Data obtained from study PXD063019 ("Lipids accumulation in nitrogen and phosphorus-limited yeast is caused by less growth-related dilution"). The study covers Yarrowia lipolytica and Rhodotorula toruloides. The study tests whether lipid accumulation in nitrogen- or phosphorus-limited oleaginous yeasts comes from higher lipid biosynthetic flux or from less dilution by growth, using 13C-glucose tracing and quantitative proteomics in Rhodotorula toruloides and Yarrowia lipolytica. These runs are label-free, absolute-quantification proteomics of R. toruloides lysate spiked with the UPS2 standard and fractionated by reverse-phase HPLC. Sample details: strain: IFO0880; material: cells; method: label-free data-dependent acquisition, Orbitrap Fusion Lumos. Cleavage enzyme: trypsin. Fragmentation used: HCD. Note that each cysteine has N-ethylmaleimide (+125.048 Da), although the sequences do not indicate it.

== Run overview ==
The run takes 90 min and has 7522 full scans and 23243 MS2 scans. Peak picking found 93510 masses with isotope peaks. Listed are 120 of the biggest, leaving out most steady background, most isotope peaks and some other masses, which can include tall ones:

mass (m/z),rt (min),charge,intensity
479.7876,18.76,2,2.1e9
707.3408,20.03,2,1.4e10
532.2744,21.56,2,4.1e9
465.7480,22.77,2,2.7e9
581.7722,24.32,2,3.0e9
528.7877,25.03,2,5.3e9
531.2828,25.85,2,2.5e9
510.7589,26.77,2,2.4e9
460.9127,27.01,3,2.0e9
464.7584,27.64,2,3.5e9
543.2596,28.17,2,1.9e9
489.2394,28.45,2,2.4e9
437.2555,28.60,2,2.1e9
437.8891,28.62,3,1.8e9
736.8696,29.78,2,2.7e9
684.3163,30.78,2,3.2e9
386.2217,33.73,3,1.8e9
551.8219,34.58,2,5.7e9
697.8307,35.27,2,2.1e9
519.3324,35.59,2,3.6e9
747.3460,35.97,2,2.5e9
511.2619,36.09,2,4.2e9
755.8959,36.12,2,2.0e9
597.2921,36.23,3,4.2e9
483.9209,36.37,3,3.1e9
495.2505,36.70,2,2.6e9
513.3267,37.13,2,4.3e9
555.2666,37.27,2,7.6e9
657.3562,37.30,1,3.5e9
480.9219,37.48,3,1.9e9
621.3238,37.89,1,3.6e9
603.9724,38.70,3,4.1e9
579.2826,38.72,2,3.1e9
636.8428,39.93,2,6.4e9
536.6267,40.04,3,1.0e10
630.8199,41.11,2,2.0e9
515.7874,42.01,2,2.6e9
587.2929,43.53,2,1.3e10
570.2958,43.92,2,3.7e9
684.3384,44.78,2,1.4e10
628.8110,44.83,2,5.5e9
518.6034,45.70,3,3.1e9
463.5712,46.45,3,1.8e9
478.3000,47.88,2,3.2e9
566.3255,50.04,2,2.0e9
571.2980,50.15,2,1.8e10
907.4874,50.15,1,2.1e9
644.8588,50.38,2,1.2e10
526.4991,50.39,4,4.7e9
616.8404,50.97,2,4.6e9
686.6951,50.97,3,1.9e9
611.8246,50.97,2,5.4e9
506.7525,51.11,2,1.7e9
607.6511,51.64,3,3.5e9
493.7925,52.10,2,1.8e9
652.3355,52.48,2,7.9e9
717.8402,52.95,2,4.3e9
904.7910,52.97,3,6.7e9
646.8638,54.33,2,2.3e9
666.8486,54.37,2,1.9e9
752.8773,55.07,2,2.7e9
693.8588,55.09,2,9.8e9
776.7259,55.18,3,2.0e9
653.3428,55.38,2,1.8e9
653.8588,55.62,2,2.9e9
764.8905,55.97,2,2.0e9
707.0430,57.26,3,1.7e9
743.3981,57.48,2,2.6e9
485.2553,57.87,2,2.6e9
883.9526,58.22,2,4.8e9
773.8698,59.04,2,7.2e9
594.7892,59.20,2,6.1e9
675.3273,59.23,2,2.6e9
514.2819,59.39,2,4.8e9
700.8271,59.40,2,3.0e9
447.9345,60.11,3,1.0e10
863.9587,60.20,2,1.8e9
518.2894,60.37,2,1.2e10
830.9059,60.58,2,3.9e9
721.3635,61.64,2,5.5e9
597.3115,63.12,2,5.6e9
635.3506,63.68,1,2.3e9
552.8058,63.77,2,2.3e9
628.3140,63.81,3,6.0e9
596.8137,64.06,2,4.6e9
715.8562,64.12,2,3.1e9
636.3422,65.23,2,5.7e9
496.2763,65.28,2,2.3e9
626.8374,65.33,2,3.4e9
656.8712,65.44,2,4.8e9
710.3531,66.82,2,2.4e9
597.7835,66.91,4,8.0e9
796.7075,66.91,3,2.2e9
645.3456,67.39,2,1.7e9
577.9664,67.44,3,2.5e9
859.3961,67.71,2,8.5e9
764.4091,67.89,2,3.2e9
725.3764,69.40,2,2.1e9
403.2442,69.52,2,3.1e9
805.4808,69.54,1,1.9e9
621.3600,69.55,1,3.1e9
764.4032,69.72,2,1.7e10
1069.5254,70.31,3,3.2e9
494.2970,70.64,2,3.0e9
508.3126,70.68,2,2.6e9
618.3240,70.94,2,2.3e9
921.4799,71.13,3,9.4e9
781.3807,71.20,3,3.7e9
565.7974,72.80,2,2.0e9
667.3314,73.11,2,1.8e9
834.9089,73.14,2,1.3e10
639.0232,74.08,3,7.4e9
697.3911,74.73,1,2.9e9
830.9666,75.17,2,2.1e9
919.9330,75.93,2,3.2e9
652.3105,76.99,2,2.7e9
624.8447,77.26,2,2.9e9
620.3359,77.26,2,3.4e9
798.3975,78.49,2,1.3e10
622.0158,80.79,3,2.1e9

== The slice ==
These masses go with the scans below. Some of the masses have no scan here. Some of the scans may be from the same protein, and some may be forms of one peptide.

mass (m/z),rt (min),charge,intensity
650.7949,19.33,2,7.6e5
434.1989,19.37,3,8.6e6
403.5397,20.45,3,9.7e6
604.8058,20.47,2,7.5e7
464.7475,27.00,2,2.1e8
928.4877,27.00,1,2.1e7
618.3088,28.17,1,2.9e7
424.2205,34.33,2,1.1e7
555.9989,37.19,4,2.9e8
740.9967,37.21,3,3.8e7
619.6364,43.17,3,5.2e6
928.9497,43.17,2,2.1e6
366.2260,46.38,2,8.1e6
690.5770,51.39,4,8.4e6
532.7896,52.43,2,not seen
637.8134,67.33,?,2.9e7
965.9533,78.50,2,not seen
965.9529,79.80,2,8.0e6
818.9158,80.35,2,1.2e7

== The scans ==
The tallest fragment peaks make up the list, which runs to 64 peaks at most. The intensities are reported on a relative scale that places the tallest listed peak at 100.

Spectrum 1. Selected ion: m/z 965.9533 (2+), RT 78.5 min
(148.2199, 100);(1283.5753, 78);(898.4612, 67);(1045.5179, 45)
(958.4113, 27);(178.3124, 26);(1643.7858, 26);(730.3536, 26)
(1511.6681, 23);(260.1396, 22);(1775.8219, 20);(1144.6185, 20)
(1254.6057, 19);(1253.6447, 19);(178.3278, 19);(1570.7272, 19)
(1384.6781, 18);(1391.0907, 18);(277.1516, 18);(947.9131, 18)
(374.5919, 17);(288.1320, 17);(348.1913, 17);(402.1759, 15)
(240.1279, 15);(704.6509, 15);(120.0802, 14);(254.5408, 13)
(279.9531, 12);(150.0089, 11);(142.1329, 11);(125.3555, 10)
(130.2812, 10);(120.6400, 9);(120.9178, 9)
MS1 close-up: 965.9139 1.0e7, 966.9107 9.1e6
Matches:
* TWGVDCVFPSSAGPAPSK [tentative, 60%]
* anything else [tentative, 40%]
Matched peaks: 120.0802 (Imm-F), 260.1396 (a2), 288.1320 (b2), 898.4612 (y10), 1045.5179 (y11), 1144.6185 (y12), 1511.6681 (b14-H2O), 1643.7858 (y16)

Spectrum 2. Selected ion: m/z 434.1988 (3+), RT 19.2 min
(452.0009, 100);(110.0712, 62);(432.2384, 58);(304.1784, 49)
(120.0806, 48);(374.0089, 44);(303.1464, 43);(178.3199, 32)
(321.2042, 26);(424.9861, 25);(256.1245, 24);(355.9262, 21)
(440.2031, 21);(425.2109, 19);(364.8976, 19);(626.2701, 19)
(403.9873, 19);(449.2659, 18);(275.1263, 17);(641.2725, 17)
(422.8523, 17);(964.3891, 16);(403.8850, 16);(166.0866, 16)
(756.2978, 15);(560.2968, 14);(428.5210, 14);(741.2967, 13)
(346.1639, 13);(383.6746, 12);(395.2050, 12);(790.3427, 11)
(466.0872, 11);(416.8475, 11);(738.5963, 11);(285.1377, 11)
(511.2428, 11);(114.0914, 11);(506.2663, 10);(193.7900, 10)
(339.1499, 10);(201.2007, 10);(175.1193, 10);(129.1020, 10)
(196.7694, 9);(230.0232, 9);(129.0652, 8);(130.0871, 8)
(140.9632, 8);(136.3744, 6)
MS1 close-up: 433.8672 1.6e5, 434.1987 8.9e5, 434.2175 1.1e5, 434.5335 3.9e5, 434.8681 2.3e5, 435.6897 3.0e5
Matches:
* RFQQDDAHHF [confident, 99%]
Matched peaks: 110.0712 (Imm-H), 120.0806 (Imm-F), 166.0866 (y1), 256.1245 (y4++), 285.1377 (y2-H2O), 303.1464 (y2), 304.1784 (b2), 346.1639 (internal AHH), 428.5210 (precursor-NH3+++), 432.2384 (b3), 440.2031 (y3), 511.2428 (y4), 560.2968 (b4), 626.2701 (y5), 741.2967 (y6), 790.3427 (b6)

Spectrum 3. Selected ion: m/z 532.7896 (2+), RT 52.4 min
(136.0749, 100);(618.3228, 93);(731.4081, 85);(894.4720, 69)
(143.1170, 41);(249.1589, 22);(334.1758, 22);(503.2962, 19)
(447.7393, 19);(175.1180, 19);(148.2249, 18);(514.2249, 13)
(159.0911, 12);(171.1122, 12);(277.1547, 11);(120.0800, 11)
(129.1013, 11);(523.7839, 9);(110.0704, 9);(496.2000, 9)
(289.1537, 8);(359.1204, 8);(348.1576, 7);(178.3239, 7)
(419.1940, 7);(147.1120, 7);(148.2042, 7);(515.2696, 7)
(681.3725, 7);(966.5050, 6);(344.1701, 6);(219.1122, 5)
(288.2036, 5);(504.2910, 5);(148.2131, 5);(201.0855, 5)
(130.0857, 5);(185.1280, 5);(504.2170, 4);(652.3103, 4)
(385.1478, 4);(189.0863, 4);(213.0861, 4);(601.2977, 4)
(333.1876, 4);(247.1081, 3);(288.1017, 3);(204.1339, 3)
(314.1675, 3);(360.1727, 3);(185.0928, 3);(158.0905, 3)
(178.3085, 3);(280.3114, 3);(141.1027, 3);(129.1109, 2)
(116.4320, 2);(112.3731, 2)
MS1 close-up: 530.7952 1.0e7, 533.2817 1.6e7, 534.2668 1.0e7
Matches:
* GLYLDNTLR [confident, 99%]
Matched peaks: 136.0749 (Imm-Y), 143.1170 (a2), 158.0905 (y1-NH3), 171.1122 (b2), 175.1180 (y1), 249.1589 (internal LY-CO), 277.1547 (internal LY), 288.2036 (y2), 334.1758 (b3), 447.7393 (y7++), 503.2962 (y4), 523.7839 (precursor-H2O++), 601.2977 (y5-NH3), 618.3228 (y5), 731.4081 (y6), 894.4720 (y7)

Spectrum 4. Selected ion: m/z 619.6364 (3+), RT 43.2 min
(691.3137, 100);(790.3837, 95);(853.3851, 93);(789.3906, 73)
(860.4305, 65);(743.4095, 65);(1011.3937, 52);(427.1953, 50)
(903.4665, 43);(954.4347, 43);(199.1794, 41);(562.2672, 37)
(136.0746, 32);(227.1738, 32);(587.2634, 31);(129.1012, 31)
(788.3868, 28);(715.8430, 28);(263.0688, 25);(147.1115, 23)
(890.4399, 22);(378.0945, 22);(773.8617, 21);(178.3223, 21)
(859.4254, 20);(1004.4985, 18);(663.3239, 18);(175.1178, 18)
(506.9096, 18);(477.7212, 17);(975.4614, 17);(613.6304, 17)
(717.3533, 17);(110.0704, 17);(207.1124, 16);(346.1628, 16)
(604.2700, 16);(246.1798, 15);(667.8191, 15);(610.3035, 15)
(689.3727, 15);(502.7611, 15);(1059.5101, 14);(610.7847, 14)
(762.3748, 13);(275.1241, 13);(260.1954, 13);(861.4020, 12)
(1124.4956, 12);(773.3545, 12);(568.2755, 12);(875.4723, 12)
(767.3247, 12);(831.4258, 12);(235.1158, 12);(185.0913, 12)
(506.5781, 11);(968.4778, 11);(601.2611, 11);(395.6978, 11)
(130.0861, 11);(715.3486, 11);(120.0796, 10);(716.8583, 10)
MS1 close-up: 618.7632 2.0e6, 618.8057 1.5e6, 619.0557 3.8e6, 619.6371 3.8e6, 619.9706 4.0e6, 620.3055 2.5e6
Matches:
* RNYQEVITPNM[Oxidation]FNSK [fairly confident, 90%]
Matched peaks: 120.0796 (Imm-F), 129.1012 (y1-H2O), 130.0861 (y1-NH3), 136.0746 (Imm-Y), 147.1115 (y1), 346.1628 (b5++), 395.6978 (b6++), 427.1953 (y7++), 477.7212 (y8++), 502.7611 (b8++), 562.2672 (b4), 613.6304 (precursor-H2O+++), 663.3239 (a5), 691.3137 (b5), 773.3545 (b6-NH3), 789.3906 (y7-CH4SO), 790.3837 (b6), 853.3851 (y7), 875.4723 (a7), 890.4399 (y8-CH4SO), 903.4665 (b7), 954.4347 (y8)

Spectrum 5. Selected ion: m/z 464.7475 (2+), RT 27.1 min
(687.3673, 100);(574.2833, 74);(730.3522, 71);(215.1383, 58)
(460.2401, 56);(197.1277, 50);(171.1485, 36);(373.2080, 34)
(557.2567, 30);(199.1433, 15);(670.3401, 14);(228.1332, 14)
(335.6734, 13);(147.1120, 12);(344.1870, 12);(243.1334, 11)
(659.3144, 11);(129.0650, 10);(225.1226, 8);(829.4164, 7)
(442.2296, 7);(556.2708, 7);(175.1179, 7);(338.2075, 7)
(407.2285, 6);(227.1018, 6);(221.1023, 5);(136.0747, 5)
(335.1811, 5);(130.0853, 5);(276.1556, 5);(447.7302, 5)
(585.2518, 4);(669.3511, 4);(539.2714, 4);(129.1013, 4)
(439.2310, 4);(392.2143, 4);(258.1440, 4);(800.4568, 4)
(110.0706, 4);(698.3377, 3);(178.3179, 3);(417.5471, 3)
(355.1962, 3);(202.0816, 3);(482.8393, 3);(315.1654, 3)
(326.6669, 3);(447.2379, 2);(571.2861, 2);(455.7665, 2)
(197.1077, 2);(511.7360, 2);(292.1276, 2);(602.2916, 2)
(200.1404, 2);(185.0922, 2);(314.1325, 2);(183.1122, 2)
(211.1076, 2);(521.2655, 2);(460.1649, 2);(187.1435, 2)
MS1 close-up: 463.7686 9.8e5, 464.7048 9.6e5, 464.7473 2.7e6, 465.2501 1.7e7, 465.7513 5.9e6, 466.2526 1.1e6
Matches:
* VVAGYYTR [confident, 98%]
Matched peaks: 136.0747 (Imm-Y), 171.1485 (a2), 175.1179 (y1), 199.1433 (b2), 439.2310 (y3), 602.2916 (y4), 659.3144 (y5), 730.3522 (y6), 829.4164 (y7)

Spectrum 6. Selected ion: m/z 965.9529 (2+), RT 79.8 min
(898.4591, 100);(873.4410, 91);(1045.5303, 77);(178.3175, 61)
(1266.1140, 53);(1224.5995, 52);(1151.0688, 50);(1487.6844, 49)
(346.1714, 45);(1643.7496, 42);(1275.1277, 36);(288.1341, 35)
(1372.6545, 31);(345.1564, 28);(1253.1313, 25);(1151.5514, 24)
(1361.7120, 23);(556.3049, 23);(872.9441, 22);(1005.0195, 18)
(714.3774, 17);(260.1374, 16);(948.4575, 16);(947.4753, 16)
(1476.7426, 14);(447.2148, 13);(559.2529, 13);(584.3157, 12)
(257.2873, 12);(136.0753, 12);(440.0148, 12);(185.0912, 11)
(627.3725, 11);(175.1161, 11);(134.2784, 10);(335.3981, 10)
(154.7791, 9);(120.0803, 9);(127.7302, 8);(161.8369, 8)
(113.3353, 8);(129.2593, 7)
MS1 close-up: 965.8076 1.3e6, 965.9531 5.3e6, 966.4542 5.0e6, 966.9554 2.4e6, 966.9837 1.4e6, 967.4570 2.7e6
Matches:
* TWGVDCVFPSSAGPAPSK [fairly confident, 90%]
Matched peaks: 120.0803 (Imm-F), 260.1374 (a2), 288.1341 (b2), 345.1564 (b3), 556.3049 (y6), 559.2529 (b5), 714.3774 (y8), 898.4591 (y10), 1045.5303 (y11), 1372.6545 (y13), 1487.6844 (y14), 1643.7496 (y16)

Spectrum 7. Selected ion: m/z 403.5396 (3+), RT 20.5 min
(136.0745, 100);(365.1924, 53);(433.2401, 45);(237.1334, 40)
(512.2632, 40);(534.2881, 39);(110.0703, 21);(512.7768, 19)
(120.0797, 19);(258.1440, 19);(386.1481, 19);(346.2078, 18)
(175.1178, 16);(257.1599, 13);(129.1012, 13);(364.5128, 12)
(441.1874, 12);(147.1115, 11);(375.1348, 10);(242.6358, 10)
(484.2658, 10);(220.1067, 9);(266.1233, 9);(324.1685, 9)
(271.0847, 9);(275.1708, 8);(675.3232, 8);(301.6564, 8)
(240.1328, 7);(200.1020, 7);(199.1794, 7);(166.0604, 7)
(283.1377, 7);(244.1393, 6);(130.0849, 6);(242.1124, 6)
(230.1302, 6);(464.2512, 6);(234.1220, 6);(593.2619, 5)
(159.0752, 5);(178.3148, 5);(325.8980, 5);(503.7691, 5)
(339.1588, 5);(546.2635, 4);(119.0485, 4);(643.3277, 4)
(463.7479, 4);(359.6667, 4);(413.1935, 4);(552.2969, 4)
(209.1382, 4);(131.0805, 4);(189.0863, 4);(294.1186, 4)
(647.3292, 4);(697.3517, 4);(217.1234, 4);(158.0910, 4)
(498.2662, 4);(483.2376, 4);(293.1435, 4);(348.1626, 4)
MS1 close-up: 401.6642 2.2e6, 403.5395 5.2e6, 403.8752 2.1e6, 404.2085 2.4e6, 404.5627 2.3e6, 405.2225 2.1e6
Matches:
* VHQFYTSAQK [confident, 99%]
Matched peaks: 110.0703 (Imm-H), 120.0797 (Imm-F), 129.1012 (y1-H2O), 130.0849 (y1-NH3), 131.0805 (internal SA-CO), 136.0745 (Imm-Y), 147.1115 (y1), 159.0752 (internal SA), 189.0863 (internal TS), 200.1020 (internal AQ), 209.1382 (a2), 217.1234 (y4++), 237.1334 (b2), 257.1599 (y2-H2O), 258.1440 (y2-NH3), 266.1233 (internal HQ), 275.1708 (y2), 346.2078 (y3), 348.1626 (b3-NH3), 365.1924 (b3), 413.1935 (internal HQF), 433.2401 (y4), 484.2658 (a4), 512.2632 (b4), 534.2881 (y5), 546.2635 (y9-H2O++), 647.3292 (a5), 675.3232 (b5), 697.3517 (y6)

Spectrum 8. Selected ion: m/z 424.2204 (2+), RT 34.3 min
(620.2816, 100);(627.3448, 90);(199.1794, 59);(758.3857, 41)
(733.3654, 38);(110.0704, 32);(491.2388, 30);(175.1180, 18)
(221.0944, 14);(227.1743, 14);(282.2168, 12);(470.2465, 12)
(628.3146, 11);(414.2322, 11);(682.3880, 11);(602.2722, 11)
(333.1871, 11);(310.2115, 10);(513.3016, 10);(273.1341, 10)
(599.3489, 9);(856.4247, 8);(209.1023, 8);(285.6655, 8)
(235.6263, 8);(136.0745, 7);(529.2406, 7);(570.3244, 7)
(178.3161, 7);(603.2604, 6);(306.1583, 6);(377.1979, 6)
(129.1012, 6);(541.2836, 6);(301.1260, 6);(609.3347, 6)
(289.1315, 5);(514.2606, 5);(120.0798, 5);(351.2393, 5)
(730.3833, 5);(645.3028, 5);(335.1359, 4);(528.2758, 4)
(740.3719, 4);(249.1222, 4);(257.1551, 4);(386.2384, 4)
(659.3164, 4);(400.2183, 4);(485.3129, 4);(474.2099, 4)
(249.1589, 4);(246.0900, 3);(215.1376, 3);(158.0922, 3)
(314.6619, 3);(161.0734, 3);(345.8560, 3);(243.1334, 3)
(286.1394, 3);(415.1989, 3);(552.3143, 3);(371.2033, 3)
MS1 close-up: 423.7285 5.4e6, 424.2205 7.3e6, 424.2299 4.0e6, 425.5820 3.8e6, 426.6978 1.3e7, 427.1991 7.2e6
Matches:
* KGDIVGGMA [fairly confident, 95%]
Matched peaks: 221.0944 (y2), 246.0900 (internal GGM), 257.1551 (b5++), 285.6655 (b6++), 286.1394 (internal GDI), 335.1359 (y4), 386.2384 (a4), 414.2322 (b4), 513.3016 (b5), 552.3143 (b6-H2O), 570.3244 (b6), 599.3489 (a7), 609.3347 (b7-H2O), 627.3448 (b7), 740.3719 (b8-H2O), 758.3857 (b8)

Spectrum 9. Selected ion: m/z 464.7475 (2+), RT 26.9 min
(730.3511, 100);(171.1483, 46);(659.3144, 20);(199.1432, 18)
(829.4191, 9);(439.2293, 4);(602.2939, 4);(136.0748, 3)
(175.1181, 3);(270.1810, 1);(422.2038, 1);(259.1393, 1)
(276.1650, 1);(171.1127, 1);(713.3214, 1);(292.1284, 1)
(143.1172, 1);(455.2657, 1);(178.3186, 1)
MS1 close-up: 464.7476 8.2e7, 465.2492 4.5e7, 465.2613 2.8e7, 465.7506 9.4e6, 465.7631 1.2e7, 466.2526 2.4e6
Same precursor as scan 5 and at about the same time. Shared peaks include scan 5's b2, y1, y3, y4, y5, y6 and y7.
Matches:
* VVAGYYTR [confident, 99%]
Matched peaks: 136.0748 (Imm-Y), 143.1172 (internal VA-CO), 171.1127 (internal VA), 171.1483 (a2), 175.1181 (y1), 199.1432 (b2), 259.1393 (y2-NH3), 270.1810 (b3), 276.1650 (y2), 292.1284 (internal AGY), 422.2038 (y3-NH3), 439.2293 (y3), 602.2939 (y4), 659.3144 (y5), 713.3214 (y6-NH3), 730.3511 (y6), 829.4191 (y7)

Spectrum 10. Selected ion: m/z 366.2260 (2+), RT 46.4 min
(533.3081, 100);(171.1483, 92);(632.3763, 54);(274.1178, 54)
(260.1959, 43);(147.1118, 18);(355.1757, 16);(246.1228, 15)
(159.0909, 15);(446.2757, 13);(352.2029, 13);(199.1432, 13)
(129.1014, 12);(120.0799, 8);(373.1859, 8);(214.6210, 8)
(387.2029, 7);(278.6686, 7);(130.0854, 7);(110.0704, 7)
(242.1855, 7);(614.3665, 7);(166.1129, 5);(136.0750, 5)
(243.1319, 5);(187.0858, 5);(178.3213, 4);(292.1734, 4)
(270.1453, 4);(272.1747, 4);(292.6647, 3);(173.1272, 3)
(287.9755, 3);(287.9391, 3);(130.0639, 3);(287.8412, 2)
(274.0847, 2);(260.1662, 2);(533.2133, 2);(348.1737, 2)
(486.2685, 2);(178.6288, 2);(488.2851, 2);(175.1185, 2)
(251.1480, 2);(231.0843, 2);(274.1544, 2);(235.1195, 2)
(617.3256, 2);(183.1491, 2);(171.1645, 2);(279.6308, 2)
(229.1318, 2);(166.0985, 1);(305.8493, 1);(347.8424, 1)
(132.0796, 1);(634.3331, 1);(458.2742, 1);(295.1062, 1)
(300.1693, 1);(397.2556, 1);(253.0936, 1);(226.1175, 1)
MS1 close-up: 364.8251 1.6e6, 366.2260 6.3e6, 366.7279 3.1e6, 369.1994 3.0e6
Matches: no peptide assigned

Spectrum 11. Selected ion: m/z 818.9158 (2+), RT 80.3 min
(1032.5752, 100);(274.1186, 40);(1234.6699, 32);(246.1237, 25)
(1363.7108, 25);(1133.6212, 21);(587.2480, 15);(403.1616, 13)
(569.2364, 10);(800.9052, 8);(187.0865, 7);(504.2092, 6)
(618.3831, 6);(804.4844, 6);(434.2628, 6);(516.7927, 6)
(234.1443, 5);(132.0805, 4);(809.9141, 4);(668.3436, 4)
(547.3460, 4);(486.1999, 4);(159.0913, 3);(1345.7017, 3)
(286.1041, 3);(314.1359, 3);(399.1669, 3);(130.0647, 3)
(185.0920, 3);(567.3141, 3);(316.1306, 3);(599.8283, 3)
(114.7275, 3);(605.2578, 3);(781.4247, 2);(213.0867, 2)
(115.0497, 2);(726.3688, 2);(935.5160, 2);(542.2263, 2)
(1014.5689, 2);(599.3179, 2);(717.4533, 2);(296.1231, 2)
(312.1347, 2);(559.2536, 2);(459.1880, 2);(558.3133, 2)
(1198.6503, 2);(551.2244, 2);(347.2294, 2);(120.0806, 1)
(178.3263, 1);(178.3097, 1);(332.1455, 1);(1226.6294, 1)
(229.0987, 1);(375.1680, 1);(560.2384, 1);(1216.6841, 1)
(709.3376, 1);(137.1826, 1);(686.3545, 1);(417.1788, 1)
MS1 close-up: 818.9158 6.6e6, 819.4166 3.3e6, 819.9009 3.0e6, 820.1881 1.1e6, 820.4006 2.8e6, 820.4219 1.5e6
Matches:
* SWETTPMSVALSISK [confident, 99%]
Matched peaks: 159.0913 (Imm-W), 229.0987 (internal PM), 234.1443 (y2), 246.1237 (a2), 274.1186 (b2), 314.1359 (internal ETT-H2O), 316.1306 (internal WE), 332.1455 (internal ETT), 347.2294 (y3), 375.1680 (a3), 399.1669 (internal WET-H2O), 403.1616 (b3), 417.1788 (internal WET), 434.2628 (y4), 486.1999 (b4-H2O), 504.2092 (b4), 516.7927 (y10++), 547.3460 (y5), 558.3133 (y11-H2O++), 567.3141 (y11++), 587.2480 (b5-H2O), 605.2578 (b5), 618.3831 (y6), 717.4533 (y7), 804.4844 (y8), 809.9141 (precursor-H2O++), 935.5160 (y9), 1014.5689 (y10-H2O), 1032.5752 (y10), 1133.6212 (y11), 1234.6699 (y12), 1345.7017 (y13-H2O), 1363.7108 (y13)

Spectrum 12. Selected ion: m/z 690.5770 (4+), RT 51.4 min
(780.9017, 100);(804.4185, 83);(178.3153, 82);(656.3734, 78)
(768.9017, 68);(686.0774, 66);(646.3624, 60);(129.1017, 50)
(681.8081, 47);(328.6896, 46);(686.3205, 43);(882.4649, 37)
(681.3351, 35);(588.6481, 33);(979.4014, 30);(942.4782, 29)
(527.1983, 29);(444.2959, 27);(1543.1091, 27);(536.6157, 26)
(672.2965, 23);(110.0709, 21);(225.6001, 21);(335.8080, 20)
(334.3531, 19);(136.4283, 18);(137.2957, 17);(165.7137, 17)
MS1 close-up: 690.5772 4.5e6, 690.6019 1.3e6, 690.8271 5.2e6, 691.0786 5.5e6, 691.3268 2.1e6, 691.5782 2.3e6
Matches:
* NGDHANGSAGDGVAGHAWDSVKPDVLGR [tentative, 60%]
* anything else [tentative, 40%]
Matched peaks: 110.0709 (Imm-H), 328.6896 (y6++), 444.2959 (y4), 527.1983 (b12++), 536.6157 (y15+++), 588.6481 (y17+++), 656.3734 (y6), 686.0774 (precursor-H2O++++), 686.3205 (precursor-NH3++++), 768.9017 (y14++), 804.4185 (y15++), 882.4649 (y17++)

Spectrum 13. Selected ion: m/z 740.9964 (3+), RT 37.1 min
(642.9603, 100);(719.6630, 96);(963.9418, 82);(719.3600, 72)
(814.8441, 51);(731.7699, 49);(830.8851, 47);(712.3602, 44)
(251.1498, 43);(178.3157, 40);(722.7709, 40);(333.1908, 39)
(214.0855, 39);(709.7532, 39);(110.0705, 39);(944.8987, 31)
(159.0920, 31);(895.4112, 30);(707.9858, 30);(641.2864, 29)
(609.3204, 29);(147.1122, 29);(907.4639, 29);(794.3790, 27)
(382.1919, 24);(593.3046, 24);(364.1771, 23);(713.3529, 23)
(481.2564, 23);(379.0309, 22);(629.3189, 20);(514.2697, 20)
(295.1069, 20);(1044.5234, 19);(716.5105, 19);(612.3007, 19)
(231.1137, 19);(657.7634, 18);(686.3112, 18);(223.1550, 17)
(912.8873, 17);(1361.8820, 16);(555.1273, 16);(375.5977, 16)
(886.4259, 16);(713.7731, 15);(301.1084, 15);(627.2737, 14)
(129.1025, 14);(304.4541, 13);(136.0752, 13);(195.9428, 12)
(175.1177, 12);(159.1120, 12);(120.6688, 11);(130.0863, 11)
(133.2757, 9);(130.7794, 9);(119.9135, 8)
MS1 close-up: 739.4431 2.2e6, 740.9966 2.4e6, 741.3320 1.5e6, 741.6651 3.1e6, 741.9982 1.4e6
Matches:
* FM[Oxidation]HEGSSQQEHLSNPYWK [confident, 99%]
Matched peaks: 110.0705 (Imm-H), 129.1025 (y1-H2O), 130.0863 (y1-NH3), 136.0752 (Imm-Y), 147.1122 (y1), 159.0920 (Imm-W), 231.1137 (b2-CH4SO), 295.1069 (b2), 333.1908 (y2), 593.3046 (y4), 642.9603 (y16+++), 657.7634 (b11++), 719.6630 (precursor-CH4SO+++), 794.3790 (y6), 814.8441 (b14++), 830.8851 (y14++), 895.4112 (y15++), 907.4639 (y7), 944.8987 (b16++), 963.9418 (y16++), 1044.5234 (y8)

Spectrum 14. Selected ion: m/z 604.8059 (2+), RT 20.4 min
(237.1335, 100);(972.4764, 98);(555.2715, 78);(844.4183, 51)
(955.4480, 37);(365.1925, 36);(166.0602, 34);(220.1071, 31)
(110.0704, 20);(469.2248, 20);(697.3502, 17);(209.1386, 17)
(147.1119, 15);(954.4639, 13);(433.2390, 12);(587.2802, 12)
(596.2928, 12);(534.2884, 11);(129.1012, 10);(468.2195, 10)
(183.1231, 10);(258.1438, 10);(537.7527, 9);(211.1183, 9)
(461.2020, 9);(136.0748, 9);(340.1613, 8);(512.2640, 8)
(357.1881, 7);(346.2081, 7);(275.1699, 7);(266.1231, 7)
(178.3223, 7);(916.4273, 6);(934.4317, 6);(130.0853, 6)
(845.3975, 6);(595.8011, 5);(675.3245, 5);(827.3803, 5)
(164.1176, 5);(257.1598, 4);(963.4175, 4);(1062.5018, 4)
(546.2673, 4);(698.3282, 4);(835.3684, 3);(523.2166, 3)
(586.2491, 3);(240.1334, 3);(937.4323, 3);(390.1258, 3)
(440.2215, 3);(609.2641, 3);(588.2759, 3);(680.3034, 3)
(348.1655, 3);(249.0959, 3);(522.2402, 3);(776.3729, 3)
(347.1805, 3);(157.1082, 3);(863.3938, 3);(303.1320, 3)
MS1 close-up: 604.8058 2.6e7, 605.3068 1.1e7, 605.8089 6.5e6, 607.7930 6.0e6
Same neutral mass as scan 7, at another charge and at about the same time. The peaks in common include that scan's b4, b5, y1, y2, y3, y4, y5 and y6.
Matches:
* VHQFYTSAQK [confident, 99%]
Matched peaks: 110.0704 (Imm-H), 129.1012 (y1-H2O), 130.0853 (y1-NH3), 136.0748 (Imm-Y), 147.1119 (y1), 209.1386 (a2), 237.1335 (b2), 257.1598 (y2-H2O), 258.1438 (y2-NH3), 266.1231 (internal HQ), 275.1699 (y2), 346.2081 (y3), 347.1805 (b3-H2O), 348.1655 (b3-NH3), 365.1925 (b3), 433.2390 (y4), 512.2640 (b4), 534.2884 (y5), 546.2673 (y9-H2O++), 555.2715 (y9++), 595.8011 (precursor-H2O++), 596.2928 (precursor-NH3++), 675.3245 (b5), 697.3502 (y6), 776.3729 (b6), 827.3803 (y7-NH3), 844.4183 (y7), 845.3975 (b7-H2O), 863.3938 (b7), 916.4273 (b8-H2O), 934.4317 (b8), 954.4639 (y8-H2O), 955.4480 (y8-NH3), 972.4764 (y8), 1062.5018 (b9)

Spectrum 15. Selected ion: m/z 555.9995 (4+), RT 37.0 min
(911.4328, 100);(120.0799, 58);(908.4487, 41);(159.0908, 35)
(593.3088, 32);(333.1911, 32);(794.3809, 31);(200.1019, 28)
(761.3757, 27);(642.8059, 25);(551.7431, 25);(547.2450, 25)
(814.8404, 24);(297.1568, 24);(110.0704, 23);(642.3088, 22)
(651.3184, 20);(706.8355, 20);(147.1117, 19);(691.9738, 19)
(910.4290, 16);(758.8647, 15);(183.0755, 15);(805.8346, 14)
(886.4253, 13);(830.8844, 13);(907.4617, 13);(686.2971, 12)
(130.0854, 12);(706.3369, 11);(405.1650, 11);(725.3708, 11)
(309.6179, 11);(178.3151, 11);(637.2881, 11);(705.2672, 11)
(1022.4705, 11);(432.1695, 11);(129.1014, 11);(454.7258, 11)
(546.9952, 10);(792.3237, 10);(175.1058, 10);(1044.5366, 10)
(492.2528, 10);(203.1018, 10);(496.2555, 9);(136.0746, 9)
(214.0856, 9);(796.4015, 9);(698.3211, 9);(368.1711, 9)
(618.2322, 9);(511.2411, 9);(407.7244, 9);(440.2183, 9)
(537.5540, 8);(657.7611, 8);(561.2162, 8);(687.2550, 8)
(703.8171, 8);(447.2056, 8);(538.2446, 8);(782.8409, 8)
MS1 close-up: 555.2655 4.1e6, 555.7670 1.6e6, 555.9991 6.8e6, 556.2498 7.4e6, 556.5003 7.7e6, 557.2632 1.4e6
The same neutral mass as scan 13, at another charge and at about the same time. Recurring here: scan 13's b14++, y1, y2, y4, y6, y7, y8 and y14++.
Matches:
* FM[Oxidation]HEGSSQQEHLSNPYWK [confident, 99%]
Matched peaks: 110.0704 (Imm-H), 120.0799 (Imm-F), 129.1014 (y1-H2O), 130.0854 (y1-NH3), 136.0746 (Imm-Y), 147.1117 (y1), 159.0908 (Imm-W), 297.1568 (y4++), 309.6179 (b5++), 333.1911 (y2), 368.1711 (b3-CH4SO), 432.1695 (b3), 447.2056 (internal PYW), 496.2555 (y3), 551.7431 (precursor-NH3++++), 561.2162 (b4), 593.3088 (y4), 618.2322 (b5), 642.3088 (y10-H2O++), 642.8059 (y10-NH3++), 651.3184 (y10++), 657.7611 (b11++), 687.2550 (b6-H2O), 691.9738 (y17+++), 705.2672 (b6), 706.3369 (y11-H2O++), 706.8355 (y11-NH3++), 758.8647 (y12++), 794.3809 (y6), 805.8346 (b14-H2O++), 814.8404 (b14++), 830.8844 (y14++), 907.4617 (y7), 1044.5366 (y8)

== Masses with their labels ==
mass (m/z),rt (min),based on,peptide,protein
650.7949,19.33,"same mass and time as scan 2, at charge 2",RFQQDDAHHF,"Threonine--tRNA ligase, cytoplasmic (A0A2T0A512)"
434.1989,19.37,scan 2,RFQQDDAHHF,"Threonine--tRNA ligase, cytoplasmic (A0A2T0A512)"
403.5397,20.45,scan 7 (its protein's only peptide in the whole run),VHQFYTSAQK,RHTO0S06e07778g2_1 (A0A061AW83) (rests on one peptide)
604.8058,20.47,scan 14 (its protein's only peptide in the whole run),VHQFYTSAQK,RHTO0S06e07778g2_1 (A0A061AW83) (rests on one peptide)
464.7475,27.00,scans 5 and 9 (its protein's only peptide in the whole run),VVAGYYTR,BY PROTMAP: gi|472580858|gb|EMS18625.1| 26S proteasome regulatory subunit N5 [Rhodosporidium toruloides NP11] gi|647403496|emb|CDR49610.1| RHTO0S28e01618g1_1 [Rhodosporidium toruloides] (A0A0K3CE45) (rests on one peptide)
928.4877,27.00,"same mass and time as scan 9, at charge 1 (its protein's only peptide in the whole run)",VVAGYYTR,BY PROTMAP: gi|472580858|gb|EMS18625.1| 26S proteasome regulatory subunit N5 [Rhodosporidium toruloides NP11] gi|647403496|emb|CDR49610.1| RHTO0S28e01618g1_1 [Rhodosporidium toruloides] (A0A0K3CE45) (rests on one peptide)
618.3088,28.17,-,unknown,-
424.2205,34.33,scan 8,KGDIVGGMA,"Threonine--tRNA ligase, cytoplasmic (A0A2T0A512)"
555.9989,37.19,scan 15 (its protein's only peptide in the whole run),FM[Oxidation]HEGSSQQEHLSNPYWK,ABM domain-containing protein (A0A0K3CN90) (rests on one peptide)
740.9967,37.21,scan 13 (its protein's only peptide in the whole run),FM[Oxidation]HEGSSQQEHLSNPYWK,ABM domain-containing protein (A0A0K3CN90) (rests on one peptide)
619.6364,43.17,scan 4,RNYQEVITPNM[Oxidation]FNSK,"Threonine--tRNA ligase, cytoplasmic (A0A2T0A512)"
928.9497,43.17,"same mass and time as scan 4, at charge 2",RNYQEVITPNM[Oxidation]FNSK,"Threonine--tRNA ligase, cytoplasmic (A0A2T0A512)"
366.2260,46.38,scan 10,unknown,-
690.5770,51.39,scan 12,NGDHANGSAGDGVAGHAWDSVKPDVLGR (uncertain),"Zn(2)-C6 fungal-type domain-containing protein (A0A2T0A504), if the peptide is right"
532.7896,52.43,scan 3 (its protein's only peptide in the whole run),GLYLDNTLR,Pre-rRNA processing protein Mrd1 (A0A511KM98) (rests on one peptide)
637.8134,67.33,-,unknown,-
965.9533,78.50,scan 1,TWGVDCVFPSSAGPAPSK (uncertain),"Zn(2)-C6 fungal-type domain-containing protein (A0A2T0A504), if the peptide is right"
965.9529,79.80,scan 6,TWGVDCVFPSSAGPAPSK,Zn(2)-C6 fungal-type domain-containing protein (A0A2T0A504)
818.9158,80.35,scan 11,SWETTPMSVALSISK,"Threonine--tRNA ligase, cytoplasmic (A0A2T0A512)"

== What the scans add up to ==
- Scans 2, 4, 8 and 11: 4 peptides of Threonine--tRNA ligase, cytoplasmic (AAT19DRAFT_15848, A0A2T0A512). These scans cover residues 84-92, 143-157, 415-429 and 505-514 of its 781 residues.